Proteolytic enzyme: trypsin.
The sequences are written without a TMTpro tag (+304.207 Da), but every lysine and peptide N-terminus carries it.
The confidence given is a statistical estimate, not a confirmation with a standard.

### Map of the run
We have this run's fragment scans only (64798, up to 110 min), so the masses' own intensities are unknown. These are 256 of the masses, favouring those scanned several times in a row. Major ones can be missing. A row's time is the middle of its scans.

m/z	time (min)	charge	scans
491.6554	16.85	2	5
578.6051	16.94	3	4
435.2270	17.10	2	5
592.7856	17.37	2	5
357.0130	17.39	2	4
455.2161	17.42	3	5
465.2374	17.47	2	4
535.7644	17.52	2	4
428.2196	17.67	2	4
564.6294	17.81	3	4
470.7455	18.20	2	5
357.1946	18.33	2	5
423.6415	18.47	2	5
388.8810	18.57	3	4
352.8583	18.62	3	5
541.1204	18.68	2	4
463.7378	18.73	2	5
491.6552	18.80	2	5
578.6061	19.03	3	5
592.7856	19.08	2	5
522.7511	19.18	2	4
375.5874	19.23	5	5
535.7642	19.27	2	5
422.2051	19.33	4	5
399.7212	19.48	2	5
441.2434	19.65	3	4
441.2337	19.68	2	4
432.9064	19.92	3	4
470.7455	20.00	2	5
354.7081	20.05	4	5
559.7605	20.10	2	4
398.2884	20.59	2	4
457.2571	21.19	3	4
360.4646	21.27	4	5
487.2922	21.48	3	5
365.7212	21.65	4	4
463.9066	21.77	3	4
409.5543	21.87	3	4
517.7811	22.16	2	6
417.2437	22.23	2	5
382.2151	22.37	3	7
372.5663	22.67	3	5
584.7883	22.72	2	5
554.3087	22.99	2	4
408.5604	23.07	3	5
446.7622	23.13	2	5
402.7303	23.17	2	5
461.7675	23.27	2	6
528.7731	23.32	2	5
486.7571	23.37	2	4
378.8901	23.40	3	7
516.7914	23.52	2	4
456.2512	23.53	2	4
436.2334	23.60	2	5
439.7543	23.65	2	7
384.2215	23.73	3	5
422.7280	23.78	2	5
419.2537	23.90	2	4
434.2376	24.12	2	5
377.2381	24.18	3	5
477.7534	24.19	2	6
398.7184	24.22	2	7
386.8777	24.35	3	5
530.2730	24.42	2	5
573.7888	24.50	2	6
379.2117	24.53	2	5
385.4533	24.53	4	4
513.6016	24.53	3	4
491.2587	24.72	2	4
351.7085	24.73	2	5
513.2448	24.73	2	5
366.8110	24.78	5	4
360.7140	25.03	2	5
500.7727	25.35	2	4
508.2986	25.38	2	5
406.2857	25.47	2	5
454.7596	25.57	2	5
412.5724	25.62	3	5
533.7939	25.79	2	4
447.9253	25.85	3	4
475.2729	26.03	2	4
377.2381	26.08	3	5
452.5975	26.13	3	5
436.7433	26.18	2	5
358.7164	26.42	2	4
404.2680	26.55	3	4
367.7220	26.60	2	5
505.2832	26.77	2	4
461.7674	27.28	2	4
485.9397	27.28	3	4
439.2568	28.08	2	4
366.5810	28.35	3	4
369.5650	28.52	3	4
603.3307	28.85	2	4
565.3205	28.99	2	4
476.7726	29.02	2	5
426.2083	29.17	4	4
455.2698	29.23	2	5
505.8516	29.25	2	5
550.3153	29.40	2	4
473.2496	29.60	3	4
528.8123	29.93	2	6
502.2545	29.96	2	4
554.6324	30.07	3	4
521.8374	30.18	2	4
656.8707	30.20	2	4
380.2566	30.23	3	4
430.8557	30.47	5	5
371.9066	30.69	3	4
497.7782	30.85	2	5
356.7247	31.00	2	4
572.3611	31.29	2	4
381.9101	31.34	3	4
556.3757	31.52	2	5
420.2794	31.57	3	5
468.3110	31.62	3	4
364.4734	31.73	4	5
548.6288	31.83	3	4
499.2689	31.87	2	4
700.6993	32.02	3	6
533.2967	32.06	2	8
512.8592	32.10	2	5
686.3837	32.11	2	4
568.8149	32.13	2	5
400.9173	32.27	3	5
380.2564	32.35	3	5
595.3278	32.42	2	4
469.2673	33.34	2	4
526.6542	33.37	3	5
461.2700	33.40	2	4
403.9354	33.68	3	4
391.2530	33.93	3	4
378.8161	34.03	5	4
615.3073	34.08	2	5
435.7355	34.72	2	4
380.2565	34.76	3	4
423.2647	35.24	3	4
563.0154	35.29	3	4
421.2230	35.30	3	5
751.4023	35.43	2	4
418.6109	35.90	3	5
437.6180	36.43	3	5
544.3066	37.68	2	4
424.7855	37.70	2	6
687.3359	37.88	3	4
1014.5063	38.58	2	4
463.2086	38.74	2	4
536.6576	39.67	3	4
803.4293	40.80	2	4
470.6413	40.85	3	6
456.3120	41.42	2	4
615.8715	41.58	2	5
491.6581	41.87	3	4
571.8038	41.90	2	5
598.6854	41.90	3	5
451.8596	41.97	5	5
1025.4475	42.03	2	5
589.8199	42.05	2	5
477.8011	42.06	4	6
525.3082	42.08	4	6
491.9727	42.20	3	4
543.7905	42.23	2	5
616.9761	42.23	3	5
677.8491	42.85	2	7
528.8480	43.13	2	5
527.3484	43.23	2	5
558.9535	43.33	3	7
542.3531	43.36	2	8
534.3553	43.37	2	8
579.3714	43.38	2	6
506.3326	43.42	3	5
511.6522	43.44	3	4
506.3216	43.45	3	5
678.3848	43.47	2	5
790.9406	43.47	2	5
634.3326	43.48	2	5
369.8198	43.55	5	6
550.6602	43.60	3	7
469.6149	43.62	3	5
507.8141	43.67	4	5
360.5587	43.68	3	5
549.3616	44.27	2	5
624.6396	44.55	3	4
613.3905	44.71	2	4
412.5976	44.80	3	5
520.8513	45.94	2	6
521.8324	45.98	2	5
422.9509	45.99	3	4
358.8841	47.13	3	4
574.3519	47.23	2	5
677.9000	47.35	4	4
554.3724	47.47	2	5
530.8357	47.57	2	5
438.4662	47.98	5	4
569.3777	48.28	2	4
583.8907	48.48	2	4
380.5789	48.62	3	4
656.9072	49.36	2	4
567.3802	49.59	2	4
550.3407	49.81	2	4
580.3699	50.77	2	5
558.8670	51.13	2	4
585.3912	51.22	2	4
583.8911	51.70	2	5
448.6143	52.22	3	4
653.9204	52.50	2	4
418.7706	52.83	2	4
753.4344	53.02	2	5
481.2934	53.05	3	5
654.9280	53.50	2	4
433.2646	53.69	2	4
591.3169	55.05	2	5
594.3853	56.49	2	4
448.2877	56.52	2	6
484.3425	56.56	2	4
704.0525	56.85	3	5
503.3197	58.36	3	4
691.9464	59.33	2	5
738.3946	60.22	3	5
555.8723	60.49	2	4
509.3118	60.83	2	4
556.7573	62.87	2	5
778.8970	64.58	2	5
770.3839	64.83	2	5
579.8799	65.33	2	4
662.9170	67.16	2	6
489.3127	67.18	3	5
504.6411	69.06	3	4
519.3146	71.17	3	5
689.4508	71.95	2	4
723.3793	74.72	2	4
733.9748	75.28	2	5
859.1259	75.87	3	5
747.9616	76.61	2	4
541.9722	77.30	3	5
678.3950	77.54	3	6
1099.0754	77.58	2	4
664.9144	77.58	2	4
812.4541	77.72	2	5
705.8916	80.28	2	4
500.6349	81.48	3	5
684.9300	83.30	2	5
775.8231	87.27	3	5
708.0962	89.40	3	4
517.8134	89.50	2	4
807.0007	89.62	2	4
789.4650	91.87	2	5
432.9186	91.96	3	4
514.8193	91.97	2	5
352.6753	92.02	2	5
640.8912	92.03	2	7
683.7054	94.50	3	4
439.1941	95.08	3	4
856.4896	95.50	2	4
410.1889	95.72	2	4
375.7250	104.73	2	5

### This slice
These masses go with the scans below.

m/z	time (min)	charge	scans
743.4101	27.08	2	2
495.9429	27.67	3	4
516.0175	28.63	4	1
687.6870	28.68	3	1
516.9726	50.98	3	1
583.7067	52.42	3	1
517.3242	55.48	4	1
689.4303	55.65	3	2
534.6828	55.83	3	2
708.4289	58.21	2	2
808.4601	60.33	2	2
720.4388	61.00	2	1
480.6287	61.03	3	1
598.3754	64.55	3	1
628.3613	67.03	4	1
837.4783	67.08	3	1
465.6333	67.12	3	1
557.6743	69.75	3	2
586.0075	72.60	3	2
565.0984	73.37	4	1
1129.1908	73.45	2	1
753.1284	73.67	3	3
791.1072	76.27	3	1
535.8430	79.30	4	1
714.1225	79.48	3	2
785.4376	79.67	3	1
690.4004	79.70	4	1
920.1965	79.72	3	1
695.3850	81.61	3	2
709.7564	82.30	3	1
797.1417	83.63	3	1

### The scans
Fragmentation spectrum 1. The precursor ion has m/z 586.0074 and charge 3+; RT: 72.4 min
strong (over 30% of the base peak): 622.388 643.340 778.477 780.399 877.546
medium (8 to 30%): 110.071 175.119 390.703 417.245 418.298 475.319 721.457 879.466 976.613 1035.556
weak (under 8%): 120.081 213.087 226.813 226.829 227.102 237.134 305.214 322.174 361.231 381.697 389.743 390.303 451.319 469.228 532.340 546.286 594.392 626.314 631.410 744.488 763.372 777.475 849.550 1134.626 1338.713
Best candidate: IGFVGVVHPELER
Confidence: 99%
What each peak is: 175.119 y1; 417.245 y3; 546.286 y4; 643.340 y5; 322.174 y5²⁺; 780.399 y6; 390.703 y6²⁺; 879.466 y7; 1035.556 y9; 1134.626 y10; 1338.713 y12; 418.298 b1; 475.319 b2; 622.388 b3; 721.457 b4; 778.477 b5; 877.546 b6; 976.613 b7; 626.314 y5-NH3; 763.372 y6-NH3; 381.697 y6-H2O²⁺; 390.303 a1; 594.392 a3; 849.550 a6; 227.102 int. PE; 237.134 int. VH; 469.228 int. PELE; 110.071 immonium H; 120.081 immonium F; 305.214 whole tag

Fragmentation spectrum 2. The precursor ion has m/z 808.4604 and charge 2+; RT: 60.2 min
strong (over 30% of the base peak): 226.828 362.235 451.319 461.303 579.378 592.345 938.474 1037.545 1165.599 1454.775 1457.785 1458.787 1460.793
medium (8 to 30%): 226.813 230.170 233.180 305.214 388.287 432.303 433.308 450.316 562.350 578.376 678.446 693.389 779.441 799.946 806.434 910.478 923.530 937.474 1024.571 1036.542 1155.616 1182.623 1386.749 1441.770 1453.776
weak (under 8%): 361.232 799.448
Best candidate: GVMTNMVQK
Confidence: 99%
What each peak is: 451.319 y1; 579.378 y2; 678.446 y3; 923.530 y5; 1024.571 y6; 1155.616 y7; 362.235 b1; 461.303 b2; 592.345 b3; 693.389 b4; 938.474 b6; 1037.545 b7; 1165.599 b8; 562.350 y2-NH3; 433.308 a2; 910.478 a6; 799.448 precursor-H2O²⁺; 799.946 precursor-NH3²⁺; 305.214 whole tag

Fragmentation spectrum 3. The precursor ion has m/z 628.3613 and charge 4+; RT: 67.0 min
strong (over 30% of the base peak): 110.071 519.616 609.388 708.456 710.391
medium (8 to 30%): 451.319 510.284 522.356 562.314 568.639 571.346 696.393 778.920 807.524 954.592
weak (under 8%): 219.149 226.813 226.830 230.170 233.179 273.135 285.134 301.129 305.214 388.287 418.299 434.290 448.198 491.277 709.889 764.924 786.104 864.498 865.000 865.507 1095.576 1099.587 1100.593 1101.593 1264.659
Best candidate: GEAFKDYHFVVSAK
Confidence: 99%
What each peak is: 451.319 y1; 522.356 y2; 609.388 y3; 708.456 y4; 807.524 y5; 954.592 y6; 491.277 b2; 562.314 b3; 571.346 b5²⁺; 710.391 b7²⁺; 778.920 b8²⁺; 519.616 b8³⁺; 568.639 b9³⁺; 434.290 y1-NH3; 273.135 int. YH-CO; 285.134 int. HF; 301.129 int. YH; 448.198 int. YHF; 110.071 immonium H; 305.214 whole tag

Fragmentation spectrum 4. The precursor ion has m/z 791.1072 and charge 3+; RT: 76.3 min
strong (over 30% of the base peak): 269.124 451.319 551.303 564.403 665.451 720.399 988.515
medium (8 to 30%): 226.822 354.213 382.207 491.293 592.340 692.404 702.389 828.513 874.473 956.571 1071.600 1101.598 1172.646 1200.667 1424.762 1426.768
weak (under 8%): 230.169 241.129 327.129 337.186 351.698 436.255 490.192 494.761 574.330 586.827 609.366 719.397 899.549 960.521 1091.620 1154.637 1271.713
Best candidate: WTQPGNIVTNGAYTLK
Confidence: 90%
What each peak is: 451.319 y1; 564.403 y2; 665.451 y3; 828.513 y4; 899.549 y5; 956.571 y6; 692.404 y10²⁺; 491.293 b1; 592.340 b2; 720.399 b3; 874.473 b5; 988.515 b6; 1101.598 b7; 1200.667 b8; 1154.637 y8-NH3; 574.330 b2-H2O; 702.389 b3-H2O; 960.521 a6; 269.124 int. PGN; 382.207 int. PGNI

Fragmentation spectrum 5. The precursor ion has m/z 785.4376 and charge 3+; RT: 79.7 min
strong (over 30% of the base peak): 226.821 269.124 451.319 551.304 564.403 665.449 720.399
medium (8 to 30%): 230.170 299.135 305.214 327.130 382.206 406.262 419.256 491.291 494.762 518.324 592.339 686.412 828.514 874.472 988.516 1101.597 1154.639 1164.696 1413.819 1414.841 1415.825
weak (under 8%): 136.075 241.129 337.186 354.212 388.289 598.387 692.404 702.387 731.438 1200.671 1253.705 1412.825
Compared with scan 4, the neutral mass is about 17.01 Da lighter. The peaks in common include that scan's b5, b6, b7, b8, y1, y2, y3 and y4.
Best candidate: WTQPGNIVTN[Ammonia-loss]GAYTLK
Confidence: 70%
Not ruled out: something unlisted [30%]
What each peak is: 451.319 y1; 564.403 y2; 665.449 y3; 828.514 y4; 1154.639 y8; 1253.705 y9; 491.291 b1; 592.339 b2; 720.399 b3; 874.472 b5; 988.516 b6; 1101.597 b7; 1200.671 b8; 702.387 b3-H2O; 692.404 a3; 269.124 int. PGN; 327.130 int. TN[Ammonia-loss]GA; 382.206 int. PGNI; 136.075 immonium Y; 305.214 whole tag

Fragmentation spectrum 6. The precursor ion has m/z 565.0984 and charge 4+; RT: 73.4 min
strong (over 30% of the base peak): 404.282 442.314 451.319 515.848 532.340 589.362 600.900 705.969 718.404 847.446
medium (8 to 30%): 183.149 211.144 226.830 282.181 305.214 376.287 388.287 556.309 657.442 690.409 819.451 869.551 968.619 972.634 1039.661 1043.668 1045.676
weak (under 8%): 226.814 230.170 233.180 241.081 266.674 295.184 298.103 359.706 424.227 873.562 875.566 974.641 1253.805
Best candidate: VQGEEPLAVFKK
Confidence: 99%
What each peak is: 451.319 y1; 442.314 y2²⁺; 515.848 y3²⁺; 600.900 y5²⁺; 657.442 y6²⁺; 705.969 y7²⁺; 404.282 b1; 532.340 b2; 589.362 b3; 718.404 b4; 847.446 b5; 376.287 a1; 690.409 a4; 819.451 a5; 183.149 int. PL-CO; 211.144 int. PL; 282.181 int. PLA; 305.214 whole tag

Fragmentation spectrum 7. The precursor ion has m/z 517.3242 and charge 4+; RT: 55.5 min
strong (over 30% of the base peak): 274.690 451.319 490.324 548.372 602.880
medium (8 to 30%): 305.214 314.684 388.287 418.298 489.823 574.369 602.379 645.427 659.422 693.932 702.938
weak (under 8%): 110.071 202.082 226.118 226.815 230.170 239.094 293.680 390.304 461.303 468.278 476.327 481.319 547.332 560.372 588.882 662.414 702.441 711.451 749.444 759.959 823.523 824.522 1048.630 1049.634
Best candidate: IEKPAGISNPK
Confidence: 99%
What each peak is: 451.319 y1; 548.372 y2; 274.690 y2²⁺; 662.414 y3; 749.444 y4; 418.298 b1; 490.324 b3²⁺; 574.369 b5²⁺; 602.880 b6²⁺; 659.422 b7²⁺; 702.938 b8²⁺; 759.959 b9²⁺; 481.319 b3-H2O²⁺; 693.932 b8-H2O²⁺; 390.304 a1; 202.082 int. SN; 226.118 int. PAG; 305.214 whole tag

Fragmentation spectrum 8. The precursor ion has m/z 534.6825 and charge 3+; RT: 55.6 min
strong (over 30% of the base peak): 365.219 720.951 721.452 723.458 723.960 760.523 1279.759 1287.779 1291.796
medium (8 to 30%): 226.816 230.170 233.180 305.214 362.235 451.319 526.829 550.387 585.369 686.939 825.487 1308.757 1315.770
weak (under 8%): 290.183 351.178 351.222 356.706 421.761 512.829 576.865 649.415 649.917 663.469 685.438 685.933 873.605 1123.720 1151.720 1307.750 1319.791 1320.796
Best candidate: GPNRIPIVK
Confidence: 99%
What each peak is: 451.319 y1; 550.387 y2; 663.469 y3; 760.523 y4; 873.605 y5; 362.235 b1; 365.219 b4²⁺; 421.761 b5²⁺; 526.829 b7²⁺; 1151.720 b8; 356.706 b4-NH3²⁺; 825.487 b5-NH3; 1123.720 a8; 305.214 whole tag

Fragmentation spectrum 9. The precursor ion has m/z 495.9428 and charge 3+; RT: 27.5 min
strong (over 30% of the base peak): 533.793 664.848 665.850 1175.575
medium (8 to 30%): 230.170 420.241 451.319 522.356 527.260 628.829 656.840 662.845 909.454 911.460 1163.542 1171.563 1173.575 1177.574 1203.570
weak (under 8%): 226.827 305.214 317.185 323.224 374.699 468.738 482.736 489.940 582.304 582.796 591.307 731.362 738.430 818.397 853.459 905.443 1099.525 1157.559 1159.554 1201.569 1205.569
Best candidate: N[Deamidated]GRDSEAK
Confidence: 99%
What each peak is: 451.319 y1; 522.356 y2; 738.430 y4; 853.459 y5; 533.793 y7²⁺; 420.241 b1; 317.185 b3²⁺; 374.699 b4²⁺; 482.736 b6²⁺; 731.362 b4-NH3; 818.397 b5-NH3; 489.940 precursor-H2O³⁺; 305.214 whole tag

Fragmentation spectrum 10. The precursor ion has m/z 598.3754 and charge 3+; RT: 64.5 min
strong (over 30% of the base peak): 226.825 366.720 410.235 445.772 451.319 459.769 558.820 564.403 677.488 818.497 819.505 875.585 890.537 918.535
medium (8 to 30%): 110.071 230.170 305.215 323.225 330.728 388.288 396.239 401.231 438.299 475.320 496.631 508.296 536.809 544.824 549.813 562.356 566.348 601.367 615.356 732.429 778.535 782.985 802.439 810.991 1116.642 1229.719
Best candidate: RGVDSVPTLLK
Confidence: 99%
What each peak is: 451.319 y1; 564.403 y2; 677.488 y3; 778.535 y4; 875.585 y5; 438.299 y5²⁺; 732.429 b4; 366.720 b4²⁺; 410.235 b5²⁺; 918.535 b6; 459.769 b6²⁺; 508.296 b7²⁺; 1116.642 b8; 558.820 b8²⁺; 1229.719 b9; 615.356 b9²⁺; 802.439 b5-NH3; 401.231 b5-H2O²⁺; 549.813 b8-H2O²⁺; 890.537 a6; 305.215 whole tag

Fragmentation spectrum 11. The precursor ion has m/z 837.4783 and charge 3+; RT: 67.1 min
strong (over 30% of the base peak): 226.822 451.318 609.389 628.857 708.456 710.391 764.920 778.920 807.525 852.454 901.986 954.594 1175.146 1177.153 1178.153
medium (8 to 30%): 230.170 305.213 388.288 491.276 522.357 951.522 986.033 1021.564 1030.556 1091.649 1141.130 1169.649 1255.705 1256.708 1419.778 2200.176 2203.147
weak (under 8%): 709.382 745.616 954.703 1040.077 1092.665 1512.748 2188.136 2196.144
Same neutral mass as scan 3, in a different charge state and at about the same time. Recurring here: that scan's b7²⁺, b8²⁺, y1, y2, y3, y4, y5 and y6.
Best candidate: GEAFKDYHFVVSAK
Confidence: 99%
What each peak is: 451.318 y1; 522.357 y2; 609.389 y3; 708.456 y4; 807.525 y5; 954.594 y6; 1091.649 y7; 491.276 b2; 709.382 b4; 1256.708 b6; 628.857 b6²⁺; 1419.778 b7; 710.391 b7²⁺; 778.920 b8²⁺; 852.454 b9²⁺; 901.986 b10²⁺; 951.522 b11²⁺; 1030.556 b13²⁺; 986.033 b12-H2O²⁺; 1255.705 precursor²⁺; 305.213 whole tag

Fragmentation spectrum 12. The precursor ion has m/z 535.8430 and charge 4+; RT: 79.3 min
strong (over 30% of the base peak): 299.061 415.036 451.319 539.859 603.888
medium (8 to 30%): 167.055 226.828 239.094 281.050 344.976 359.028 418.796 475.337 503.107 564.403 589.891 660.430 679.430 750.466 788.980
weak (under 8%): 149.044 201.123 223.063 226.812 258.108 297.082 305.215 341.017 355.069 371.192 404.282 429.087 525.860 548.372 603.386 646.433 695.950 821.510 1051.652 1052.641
Best candidate: VKLEQIAADIK
Confidence: 99%
What each peak is: 451.319 y1; 564.403 y2; 679.430 y3; 750.466 y4; 821.510 y5; 404.282 b1; 418.796 b2²⁺; 475.337 b3²⁺; 539.859 b4²⁺; 603.888 b5²⁺; 660.430 b6²⁺; 695.950 b7²⁺; 788.980 b9²⁺; 258.108 int. EQ; 371.192 int. LEQ; 305.215 whole tag

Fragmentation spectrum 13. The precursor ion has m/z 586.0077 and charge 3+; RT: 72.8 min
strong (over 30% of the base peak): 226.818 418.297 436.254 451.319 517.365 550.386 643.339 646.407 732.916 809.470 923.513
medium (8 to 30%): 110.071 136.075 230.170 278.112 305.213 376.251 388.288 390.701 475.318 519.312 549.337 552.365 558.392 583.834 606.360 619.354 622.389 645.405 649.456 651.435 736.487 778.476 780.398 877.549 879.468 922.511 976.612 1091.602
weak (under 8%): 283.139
The same precursor as scan 1 and at about the same time. Shared peaks include that scan's b3, b5, b6, b7, y5, y6, y6²⁺ and y7.
Best candidate: IGFVGVVHPELER
Confidence: 99%
What each peak is: 643.339 y5; 780.398 y6; 390.701 y6²⁺; 879.468 y7; 418.297 b1; 475.318 b2; 622.389 b3; 778.476 b5; 877.549 b6; 976.612 b7; 110.071 immonium H; 305.213 whole tag

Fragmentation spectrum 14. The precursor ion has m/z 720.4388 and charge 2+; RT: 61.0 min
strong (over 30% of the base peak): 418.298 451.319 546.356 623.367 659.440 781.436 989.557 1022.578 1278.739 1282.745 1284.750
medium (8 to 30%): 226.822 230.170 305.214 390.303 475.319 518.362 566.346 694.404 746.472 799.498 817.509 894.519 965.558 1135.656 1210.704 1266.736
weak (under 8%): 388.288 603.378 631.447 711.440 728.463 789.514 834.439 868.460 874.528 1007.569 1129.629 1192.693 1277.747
Best candidate: LGALSAGDK
Confidence: 99%
What each peak is: 451.319 y1; 566.346 y2; 623.367 y3; 694.404 y4; 781.436 y5; 894.519 y6; 965.558 y7; 1022.578 y8; 418.298 b1; 475.319 b2; 546.356 b3; 659.440 b4; 746.472 b5; 817.509 b6; 874.528 b7; 989.557 b8; 728.463 b5-H2O; 799.498 b6-H2O; 390.303 a1; 518.362 a3; 631.447 a4; 789.514 a6; 305.214 whole tag

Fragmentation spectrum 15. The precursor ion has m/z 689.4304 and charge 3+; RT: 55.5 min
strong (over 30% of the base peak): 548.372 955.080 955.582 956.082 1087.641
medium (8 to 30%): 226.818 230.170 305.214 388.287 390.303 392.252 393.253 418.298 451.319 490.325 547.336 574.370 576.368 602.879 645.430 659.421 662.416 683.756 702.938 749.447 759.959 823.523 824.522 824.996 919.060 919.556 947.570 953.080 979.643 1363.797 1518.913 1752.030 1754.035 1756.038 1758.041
The same neutral mass as scan 7, at another charge and at about the same time. Shared peaks include scan 7's b6²⁺, b7²⁺, b8²⁺, b9²⁺, y1, y2, y3 and y4.
Best candidate: IEKPAGISNPK
Confidence: 99%
What each peak is: 451.319 y1; 548.372 y2; 662.416 y3; 749.447 y4; 919.556 y6; 1087.641 y8; 824.996 y10²⁺; 418.298 b1; 547.336 b2; 979.643 b3; 490.325 b3²⁺; 574.370 b5²⁺; 602.879 b6²⁺; 659.421 b7²⁺; 702.938 b8²⁺; 1518.913 b9; 759.959 b9²⁺; 390.303 a1; 683.756 precursor-NH3³⁺; 305.214 whole tag

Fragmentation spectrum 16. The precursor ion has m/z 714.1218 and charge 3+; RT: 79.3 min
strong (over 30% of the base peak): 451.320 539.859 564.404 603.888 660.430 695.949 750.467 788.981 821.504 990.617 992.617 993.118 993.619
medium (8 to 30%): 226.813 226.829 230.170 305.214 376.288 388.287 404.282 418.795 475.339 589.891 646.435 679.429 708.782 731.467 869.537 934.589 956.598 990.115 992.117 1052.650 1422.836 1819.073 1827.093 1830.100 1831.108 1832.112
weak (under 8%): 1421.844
Same neutral mass as scan 12, at another charge and at about the same time. Recurring here: scan 12's b6²⁺, b7²⁺, b9²⁺, y1, y2, y3, y4 and y5.
Best candidate: VKLEQIAADIK
Confidence: 99%
What each peak is: 451.320 y1; 564.404 y2; 679.429 y3; 750.467 y4; 821.504 y5; 934.589 y6; 404.282 b1; 418.795 b2²⁺; 475.339 b3²⁺; 539.859 b4²⁺; 603.888 b5²⁺; 660.430 b6²⁺; 695.949 b7²⁺; 731.467 b8²⁺; 788.981 b9²⁺; 376.288 a1; 305.214 whole tag

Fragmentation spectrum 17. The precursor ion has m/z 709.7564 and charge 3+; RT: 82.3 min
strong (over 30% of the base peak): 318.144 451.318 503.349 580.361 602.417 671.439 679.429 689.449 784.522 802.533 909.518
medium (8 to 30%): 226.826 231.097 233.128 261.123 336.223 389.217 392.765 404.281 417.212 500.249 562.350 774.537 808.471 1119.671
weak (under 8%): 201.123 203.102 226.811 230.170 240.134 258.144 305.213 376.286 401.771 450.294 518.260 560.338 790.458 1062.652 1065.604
Best candidate: VVVSLPYGVTEVEK
Confidence: 99%
What each peak is: 451.318 y1; 580.361 y2; 679.429 y3; 808.471 y4; 909.518 y5; 1065.604 y7; 404.281 b1; 503.349 b2; 602.417 b3; 689.449 b4; 802.533 b5; 1062.652 b7; 1119.671 b8; 562.350 y2-H2O; 790.458 y4-H2O; 671.439 b4-H2O; 784.522 b5-H2O; 376.286 a1; 774.537 a5; 201.123 int. SL; 203.102 int. TE-CO; 231.097 int. TE; 233.128 int. PY-CO; 240.134 int. GVT-H2O; 258.144 int. GVT; 261.123 int. PY; 318.144 int. PYG; 417.212 int. PYGV; 518.260 int. PYGVT; 305.213 whole tag

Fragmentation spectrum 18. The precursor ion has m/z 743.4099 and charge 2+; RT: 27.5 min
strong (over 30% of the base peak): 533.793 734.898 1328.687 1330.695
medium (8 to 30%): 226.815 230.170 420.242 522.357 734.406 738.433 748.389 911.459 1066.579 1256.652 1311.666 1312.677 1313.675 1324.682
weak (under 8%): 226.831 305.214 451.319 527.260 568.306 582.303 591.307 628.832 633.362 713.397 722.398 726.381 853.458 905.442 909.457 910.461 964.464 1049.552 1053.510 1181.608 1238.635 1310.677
The same neutral mass as scan 9, in a different charge state and at about the same time. Recurring here: scan 9's b1, y1, y2, y4, y5 and y7²⁺.
Best candidate: N[Deamidated]GRDSEAK
Confidence: 98%
What each peak is: 451.319 y1; 522.357 y2; 738.433 y4; 853.458 y5; 1066.579 y7; 533.793 y7²⁺; 420.242 b1; 633.362 b3; 748.389 b4; 964.464 b6; 1049.552 y7-NH3; 734.406 precursor-H2O²⁺; 734.898 precursor-NH3²⁺; 305.214 whole tag

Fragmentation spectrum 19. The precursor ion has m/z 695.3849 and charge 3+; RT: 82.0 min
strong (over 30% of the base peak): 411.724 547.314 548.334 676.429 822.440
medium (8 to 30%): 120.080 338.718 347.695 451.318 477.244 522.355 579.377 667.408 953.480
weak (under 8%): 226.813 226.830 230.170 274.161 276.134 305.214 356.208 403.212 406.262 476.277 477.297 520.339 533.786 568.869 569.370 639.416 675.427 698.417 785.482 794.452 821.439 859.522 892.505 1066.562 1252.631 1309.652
Best candidate: GNAFQMLADGVPGAK
Confidence: 99%
What each peak is: 451.318 y1; 522.355 y2; 579.377 y3; 676.429 y4; 338.718 y4²⁺; 476.277 b2; 547.314 b3; 822.440 b5; 953.480 b6; 1066.562 b7; 1252.631 b9; 1309.652 b10; 276.134 int. FQ; 120.080 immonium F; 305.214 whole tag

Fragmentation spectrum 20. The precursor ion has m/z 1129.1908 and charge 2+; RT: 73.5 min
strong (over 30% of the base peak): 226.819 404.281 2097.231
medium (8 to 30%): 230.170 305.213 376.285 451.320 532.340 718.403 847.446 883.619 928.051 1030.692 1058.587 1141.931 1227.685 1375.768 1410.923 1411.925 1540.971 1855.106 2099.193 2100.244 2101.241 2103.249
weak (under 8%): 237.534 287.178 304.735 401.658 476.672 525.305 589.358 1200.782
The same neutral mass as scan 6, at another charge and at about the same time. The peaks in common include scan 6's b1, b2, b3, b4, b5 and y1.
Best candidate: VQGEEPLAVFKK
Confidence: 99%
What each peak is: 451.320 y1; 883.619 y2; 1030.692 y3; 1200.782 y5; 1410.923 y7; 404.281 b1; 532.340 b2; 589.358 b3; 718.403 b4; 847.446 b5; 1227.685 b9; 376.285 a1; 305.213 whole tag; 1411.925 y7 iso1

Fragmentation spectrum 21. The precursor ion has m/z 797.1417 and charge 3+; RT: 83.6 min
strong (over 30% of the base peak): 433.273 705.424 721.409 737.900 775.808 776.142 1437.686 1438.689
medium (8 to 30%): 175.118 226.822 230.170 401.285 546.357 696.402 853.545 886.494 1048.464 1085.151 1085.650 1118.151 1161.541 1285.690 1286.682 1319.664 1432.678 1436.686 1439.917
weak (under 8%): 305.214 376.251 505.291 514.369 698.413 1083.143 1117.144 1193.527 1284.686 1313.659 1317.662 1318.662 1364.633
Best candidate: AEM[Oxidation]NIAPGKPLELLLR
Confidence: 90%
What each peak is: 175.118 y1; 401.285 y3; 514.369 y4; 853.545 y7; 1439.917 y10; 376.251 b1; 505.291 b2; 886.494 b6-CH4SO; 775.808 precursor-CH4SO³⁺; 305.214 whole tag; 776.142 precursor-CH4SO³⁺ iso1

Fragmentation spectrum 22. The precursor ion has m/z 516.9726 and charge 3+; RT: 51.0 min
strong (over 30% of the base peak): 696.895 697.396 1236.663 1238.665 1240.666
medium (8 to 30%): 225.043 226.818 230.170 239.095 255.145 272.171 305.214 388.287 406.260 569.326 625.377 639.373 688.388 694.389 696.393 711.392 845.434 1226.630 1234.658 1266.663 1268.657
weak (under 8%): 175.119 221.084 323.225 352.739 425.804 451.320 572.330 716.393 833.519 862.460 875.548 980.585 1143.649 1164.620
Best candidate: TYFEKPR
Confidence: 99%
What each peak is: 175.119 y1; 272.171 y2; 352.739 y3²⁺; 833.519 y4; 980.585 y5; 1143.649 y6; 572.330 y6²⁺; 406.260 b1; 569.326 b2; 716.393 b3; 845.434 b4; 639.373 b5²⁺; 255.145 y2-NH3; 305.214 whole tag

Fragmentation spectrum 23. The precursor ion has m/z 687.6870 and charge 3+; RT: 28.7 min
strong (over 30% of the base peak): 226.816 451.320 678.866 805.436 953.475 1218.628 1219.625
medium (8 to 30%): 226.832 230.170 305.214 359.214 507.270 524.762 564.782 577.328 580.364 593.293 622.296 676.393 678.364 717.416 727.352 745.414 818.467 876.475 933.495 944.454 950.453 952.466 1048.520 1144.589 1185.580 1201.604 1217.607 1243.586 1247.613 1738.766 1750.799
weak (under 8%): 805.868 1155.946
Best candidate: SGQVEAHDDTHEK
Confidence: 99%
What each peak is: 451.320 y1; 580.364 y2; 717.416 y3; 359.214 y3²⁺; 818.467 y4; 933.495 y5; 1048.520 y6; 524.762 y6²⁺; 1185.580 y7; 593.293 y7²⁺; 577.328 b3; 676.393 b4; 805.436 b5; 876.475 b6; 507.270 b7²⁺; 564.782 b8²⁺; 1243.586 b9; 622.296 b9²⁺; 805.868 b12²⁺; 305.214 whole tag

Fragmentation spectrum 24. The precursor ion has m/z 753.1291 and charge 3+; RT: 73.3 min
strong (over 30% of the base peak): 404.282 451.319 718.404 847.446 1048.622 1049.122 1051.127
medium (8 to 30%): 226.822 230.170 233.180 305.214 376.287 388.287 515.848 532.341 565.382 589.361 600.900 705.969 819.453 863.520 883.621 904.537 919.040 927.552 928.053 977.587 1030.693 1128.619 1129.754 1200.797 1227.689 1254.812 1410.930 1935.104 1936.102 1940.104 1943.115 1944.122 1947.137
The same neutral mass as scan 6, in a different charge state and at about the same time. Shared peaks include scan 6's b2, b3, b4, b5, y1, y3²⁺, y5²⁺ and y7²⁺.
Best candidate: VQGEEPLAVFKK
Confidence: 99%
What each peak is: 451.319 y1; 883.621 y2; 1030.693 y3; 515.848 y3²⁺; 1129.754 y4; 565.382 y4²⁺; 1200.797 y5; 600.900 y5²⁺; 1410.930 y7; 705.969 y7²⁺; 863.520 y10²⁺; 927.552 y11²⁺; 404.282 b1; 532.341 b2; 589.361 b3; 718.404 b4; 847.446 b5; 1128.619 b8; 1227.689 b9; 919.040 y11-NH3²⁺; 376.287 a1; 819.453 a5; 305.214 whole tag; 928.053 y11²⁺ iso1

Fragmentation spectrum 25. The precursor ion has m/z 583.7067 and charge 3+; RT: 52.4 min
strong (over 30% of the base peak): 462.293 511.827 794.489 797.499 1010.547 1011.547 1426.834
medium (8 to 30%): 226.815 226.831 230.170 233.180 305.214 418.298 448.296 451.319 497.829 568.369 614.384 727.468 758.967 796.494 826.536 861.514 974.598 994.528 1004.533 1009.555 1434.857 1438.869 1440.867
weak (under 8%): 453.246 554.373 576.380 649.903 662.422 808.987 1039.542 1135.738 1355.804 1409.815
Best candidate: KGEVIYK
Confidence: 98%
What each peak is: 451.319 y1; 614.384 y2; 727.468 y3; 826.536 y4; 462.293 b3²⁺; 511.827 b4²⁺; 1135.738 b5; 568.369 b5²⁺; 649.903 b6²⁺; 305.214 whole tag

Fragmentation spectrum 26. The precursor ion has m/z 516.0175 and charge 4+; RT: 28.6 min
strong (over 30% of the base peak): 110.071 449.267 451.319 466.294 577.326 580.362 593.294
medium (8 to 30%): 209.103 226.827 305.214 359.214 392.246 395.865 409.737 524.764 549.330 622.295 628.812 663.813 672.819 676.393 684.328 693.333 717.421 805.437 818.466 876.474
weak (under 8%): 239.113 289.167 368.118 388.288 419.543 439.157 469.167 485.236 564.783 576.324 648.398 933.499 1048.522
Same neutral mass as scan 23, in a different charge state and at about the same time. Shared peaks include scan 23's y2, y3, y3²⁺, y4, y5, y6, y6²⁺ and y7²⁺.
Best candidate: SGQVEAHDDTHEK
Confidence: 99%
What each peak is: 451.319 y1; 580.362 y2; 717.421 y3; 359.214 y3²⁺; 818.466 y4; 409.737 y4²⁺; 933.499 y5; 1048.522 y6; 524.764 y6²⁺; 593.294 y7²⁺; 395.865 y7³⁺; 628.812 y8²⁺; 419.543 y8³⁺; 693.333 y9²⁺; 392.246 b1; 449.267 b2; 577.326 b3; 676.393 b4; 805.437 b5; 876.474 b6; 564.783 b8²⁺; 622.295 b9²⁺; 672.819 b10²⁺; 684.328 y9-H2O²⁺; 663.813 b10-H2O²⁺; 549.330 a3; 648.398 a4; 209.103 int. AH; 239.113 int. TH; 368.118 int. HDD; 439.157 int. AHDD; 469.167 int. HDDT; 110.071 immonium H; 305.214 whole tag

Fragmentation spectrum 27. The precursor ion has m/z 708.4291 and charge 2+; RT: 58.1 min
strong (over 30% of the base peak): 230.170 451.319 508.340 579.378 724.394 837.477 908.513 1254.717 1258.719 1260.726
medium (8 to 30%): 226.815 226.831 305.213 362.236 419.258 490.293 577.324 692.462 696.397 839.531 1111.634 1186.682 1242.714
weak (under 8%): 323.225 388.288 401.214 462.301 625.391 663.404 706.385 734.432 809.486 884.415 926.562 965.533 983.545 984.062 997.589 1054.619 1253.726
Best candidate: GGASFIAGK
Confidence: 99%
What each peak is: 451.319 y1; 508.340 y2; 579.378 y3; 692.462 y4; 839.531 y5; 926.562 y6; 997.589 y7; 1054.619 y8; 362.236 b1; 419.258 b2; 490.293 b3; 577.324 b4; 724.394 b5; 837.477 b6; 908.513 b7; 965.533 b8; 706.385 b5-H2O; 462.301 a3; 696.397 a5; 809.486 a6; 305.213 whole tag

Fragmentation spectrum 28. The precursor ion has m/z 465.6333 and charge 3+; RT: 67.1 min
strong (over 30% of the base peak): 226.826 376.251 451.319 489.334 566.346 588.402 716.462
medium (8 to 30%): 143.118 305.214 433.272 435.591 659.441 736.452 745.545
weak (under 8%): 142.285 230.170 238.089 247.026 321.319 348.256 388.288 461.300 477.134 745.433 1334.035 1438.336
Best candidate: ALVAGLDK
Confidence: 99%
What each peak is: 451.319 y1; 566.346 y2; 736.452 y4; 376.251 b1; 489.334 b2; 588.402 b3; 659.441 b4; 716.462 b5; 348.256 a1; 305.214 whole tag

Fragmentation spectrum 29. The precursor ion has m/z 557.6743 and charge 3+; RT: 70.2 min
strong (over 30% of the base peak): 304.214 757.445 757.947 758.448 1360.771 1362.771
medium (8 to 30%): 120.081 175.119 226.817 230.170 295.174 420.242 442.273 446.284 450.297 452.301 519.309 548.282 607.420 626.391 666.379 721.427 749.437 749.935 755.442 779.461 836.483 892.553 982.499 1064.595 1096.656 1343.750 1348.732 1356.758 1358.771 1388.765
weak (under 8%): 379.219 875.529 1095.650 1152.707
Best candidate: DVFLGLDKR
Confidence: 99%
What each peak is: 175.119 y1; 607.420 y2; 304.214 y2²⁺; 892.553 y5; 1152.707 y7; 626.391 y8²⁺; 420.242 b1; 519.309 b2; 666.379 b3; 779.461 b4; 836.483 b5; 1064.595 b7; 875.529 y5-NH3; 120.081 immonium F

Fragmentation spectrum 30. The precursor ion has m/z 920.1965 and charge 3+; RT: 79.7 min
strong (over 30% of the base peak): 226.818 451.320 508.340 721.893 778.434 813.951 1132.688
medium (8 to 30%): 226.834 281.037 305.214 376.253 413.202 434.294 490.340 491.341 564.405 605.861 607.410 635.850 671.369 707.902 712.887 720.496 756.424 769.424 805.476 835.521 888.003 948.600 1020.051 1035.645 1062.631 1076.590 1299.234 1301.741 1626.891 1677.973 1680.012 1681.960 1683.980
Best candidate: W[Dioxidation]KEGEATLAPSLDLVGK
Confidence: 85%
Not ruled out: something unlisted [15%]
What each peak is: 451.320 y1; 508.340 y2; 607.410 y3; 720.496 y4; 835.521 y5; 948.600 y6; 1035.645 y7; 1132.688 y8; 635.850 b5²⁺; 671.369 b6²⁺; 721.893 b7²⁺; 778.434 b8²⁺; 1626.891 b9; 813.951 b9²⁺; 1020.051 b13²⁺; 1076.590 b14²⁺; 434.294 y1-NH3; 712.887 b7-H2O²⁺; 769.424 b8-H2O²⁺; 413.202 int. PSLD; 305.214 whole tag

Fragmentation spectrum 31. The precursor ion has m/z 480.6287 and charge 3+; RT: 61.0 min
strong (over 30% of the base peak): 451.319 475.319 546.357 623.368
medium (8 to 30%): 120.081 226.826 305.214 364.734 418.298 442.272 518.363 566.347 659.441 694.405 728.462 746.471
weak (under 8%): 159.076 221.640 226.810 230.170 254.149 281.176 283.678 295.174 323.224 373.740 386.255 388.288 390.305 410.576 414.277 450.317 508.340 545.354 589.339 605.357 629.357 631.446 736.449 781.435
Same neutral mass as scan 14, in a different charge state and at about the same time. Shared peaks include that scan's b3, b4, b5, y1, y2, y3, y4 and y5.
Best candidate: LGALSAGDK
Confidence: 99%
What each peak is: 451.319 y1; 566.347 y2; 283.678 y2²⁺; 623.368 y3; 694.405 y4; 781.435 y5; 418.298 b1; 475.319 b2; 546.357 b3; 659.441 b4; 746.471 b5; 605.357 y3-H2O; 728.462 b5-H2O; 390.305 a1; 518.363 a3; 631.446 a4; 159.076 int. SA; 305.214 whole tag

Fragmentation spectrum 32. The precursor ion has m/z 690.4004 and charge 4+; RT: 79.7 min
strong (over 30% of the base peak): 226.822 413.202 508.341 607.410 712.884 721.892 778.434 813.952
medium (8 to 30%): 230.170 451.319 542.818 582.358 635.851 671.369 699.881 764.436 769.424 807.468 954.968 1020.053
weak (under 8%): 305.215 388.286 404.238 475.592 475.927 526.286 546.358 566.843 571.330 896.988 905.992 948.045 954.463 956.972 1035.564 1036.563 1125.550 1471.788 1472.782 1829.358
Same neutral mass as scan 30, in a different charge state and at about the same time. Shared peaks include scan 30's b6²⁺, b7²⁺, b8²⁺, b9²⁺, b13²⁺, y1, y2 and y3.
Best candidate: W[Dioxidation]KEGEATLAPSLDLVGK
Confidence: 85%
Not ruled out: something unlisted [15%]
What each peak is: 451.319 y1; 508.341 y2; 607.410 y3; 566.843 y8²⁺; 542.818 b3²⁺; 571.330 b4²⁺; 635.851 b5²⁺; 671.369 b6²⁺; 721.892 b7²⁺; 778.434 b8²⁺; 813.952 b9²⁺; 905.992 b11²⁺; 1020.053 b13²⁺; 712.884 b7-H2O²⁺; 769.424 b8-H2O²⁺; 896.988 b11-H2O²⁺; 413.202 int. PSLD; 526.286 int. PSLDL; 305.215 whole tag

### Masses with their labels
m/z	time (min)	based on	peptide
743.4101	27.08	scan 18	N[Deamidated]GRDSEAK
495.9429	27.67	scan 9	N[Deamidated]GRDSEAK
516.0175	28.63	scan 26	SGQVEAHDDTHEK
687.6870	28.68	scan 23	SGQVEAHDDTHEK
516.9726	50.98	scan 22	TYFEKPR
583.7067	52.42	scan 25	KGEVIYK
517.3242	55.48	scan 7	IEKPAGISNPK
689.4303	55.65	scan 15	IEKPAGISNPK
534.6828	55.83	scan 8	GPNRIPIVK
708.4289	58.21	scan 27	GGASFIAGK
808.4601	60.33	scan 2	GVMTNMVQK
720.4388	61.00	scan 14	LGALSAGDK
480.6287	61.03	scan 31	LGALSAGDK
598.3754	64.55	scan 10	RGVDSVPTLLK
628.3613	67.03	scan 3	GEAFKDYHFVVSAK
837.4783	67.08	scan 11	GEAFKDYHFVVSAK
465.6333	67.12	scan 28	ALVAGLDK
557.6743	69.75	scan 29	DVFLGLDKR
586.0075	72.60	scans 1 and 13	IGFVGVVHPELER
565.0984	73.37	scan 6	VQGEEPLAVFKK
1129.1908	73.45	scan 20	VQGEEPLAVFKK
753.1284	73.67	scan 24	VQGEEPLAVFKK
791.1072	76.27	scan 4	WTQPGNIVTNGAYTLK
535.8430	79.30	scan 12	VKLEQIAADIK
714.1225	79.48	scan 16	VKLEQIAADIK
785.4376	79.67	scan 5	WTQPGNIVTN[Ammonia-loss]GAYTLK (uncertain)
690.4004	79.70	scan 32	W[Dioxidation]KEGEATLAPSLDLVGK
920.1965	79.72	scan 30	W[Dioxidation]KEGEATLAPSLDLVGK
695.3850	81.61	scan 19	GNAFQMLADGVPGAK
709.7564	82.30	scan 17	VVVSLPYGVTEVEK
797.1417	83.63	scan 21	AEM[Oxidation]NIAPGKPLELLLR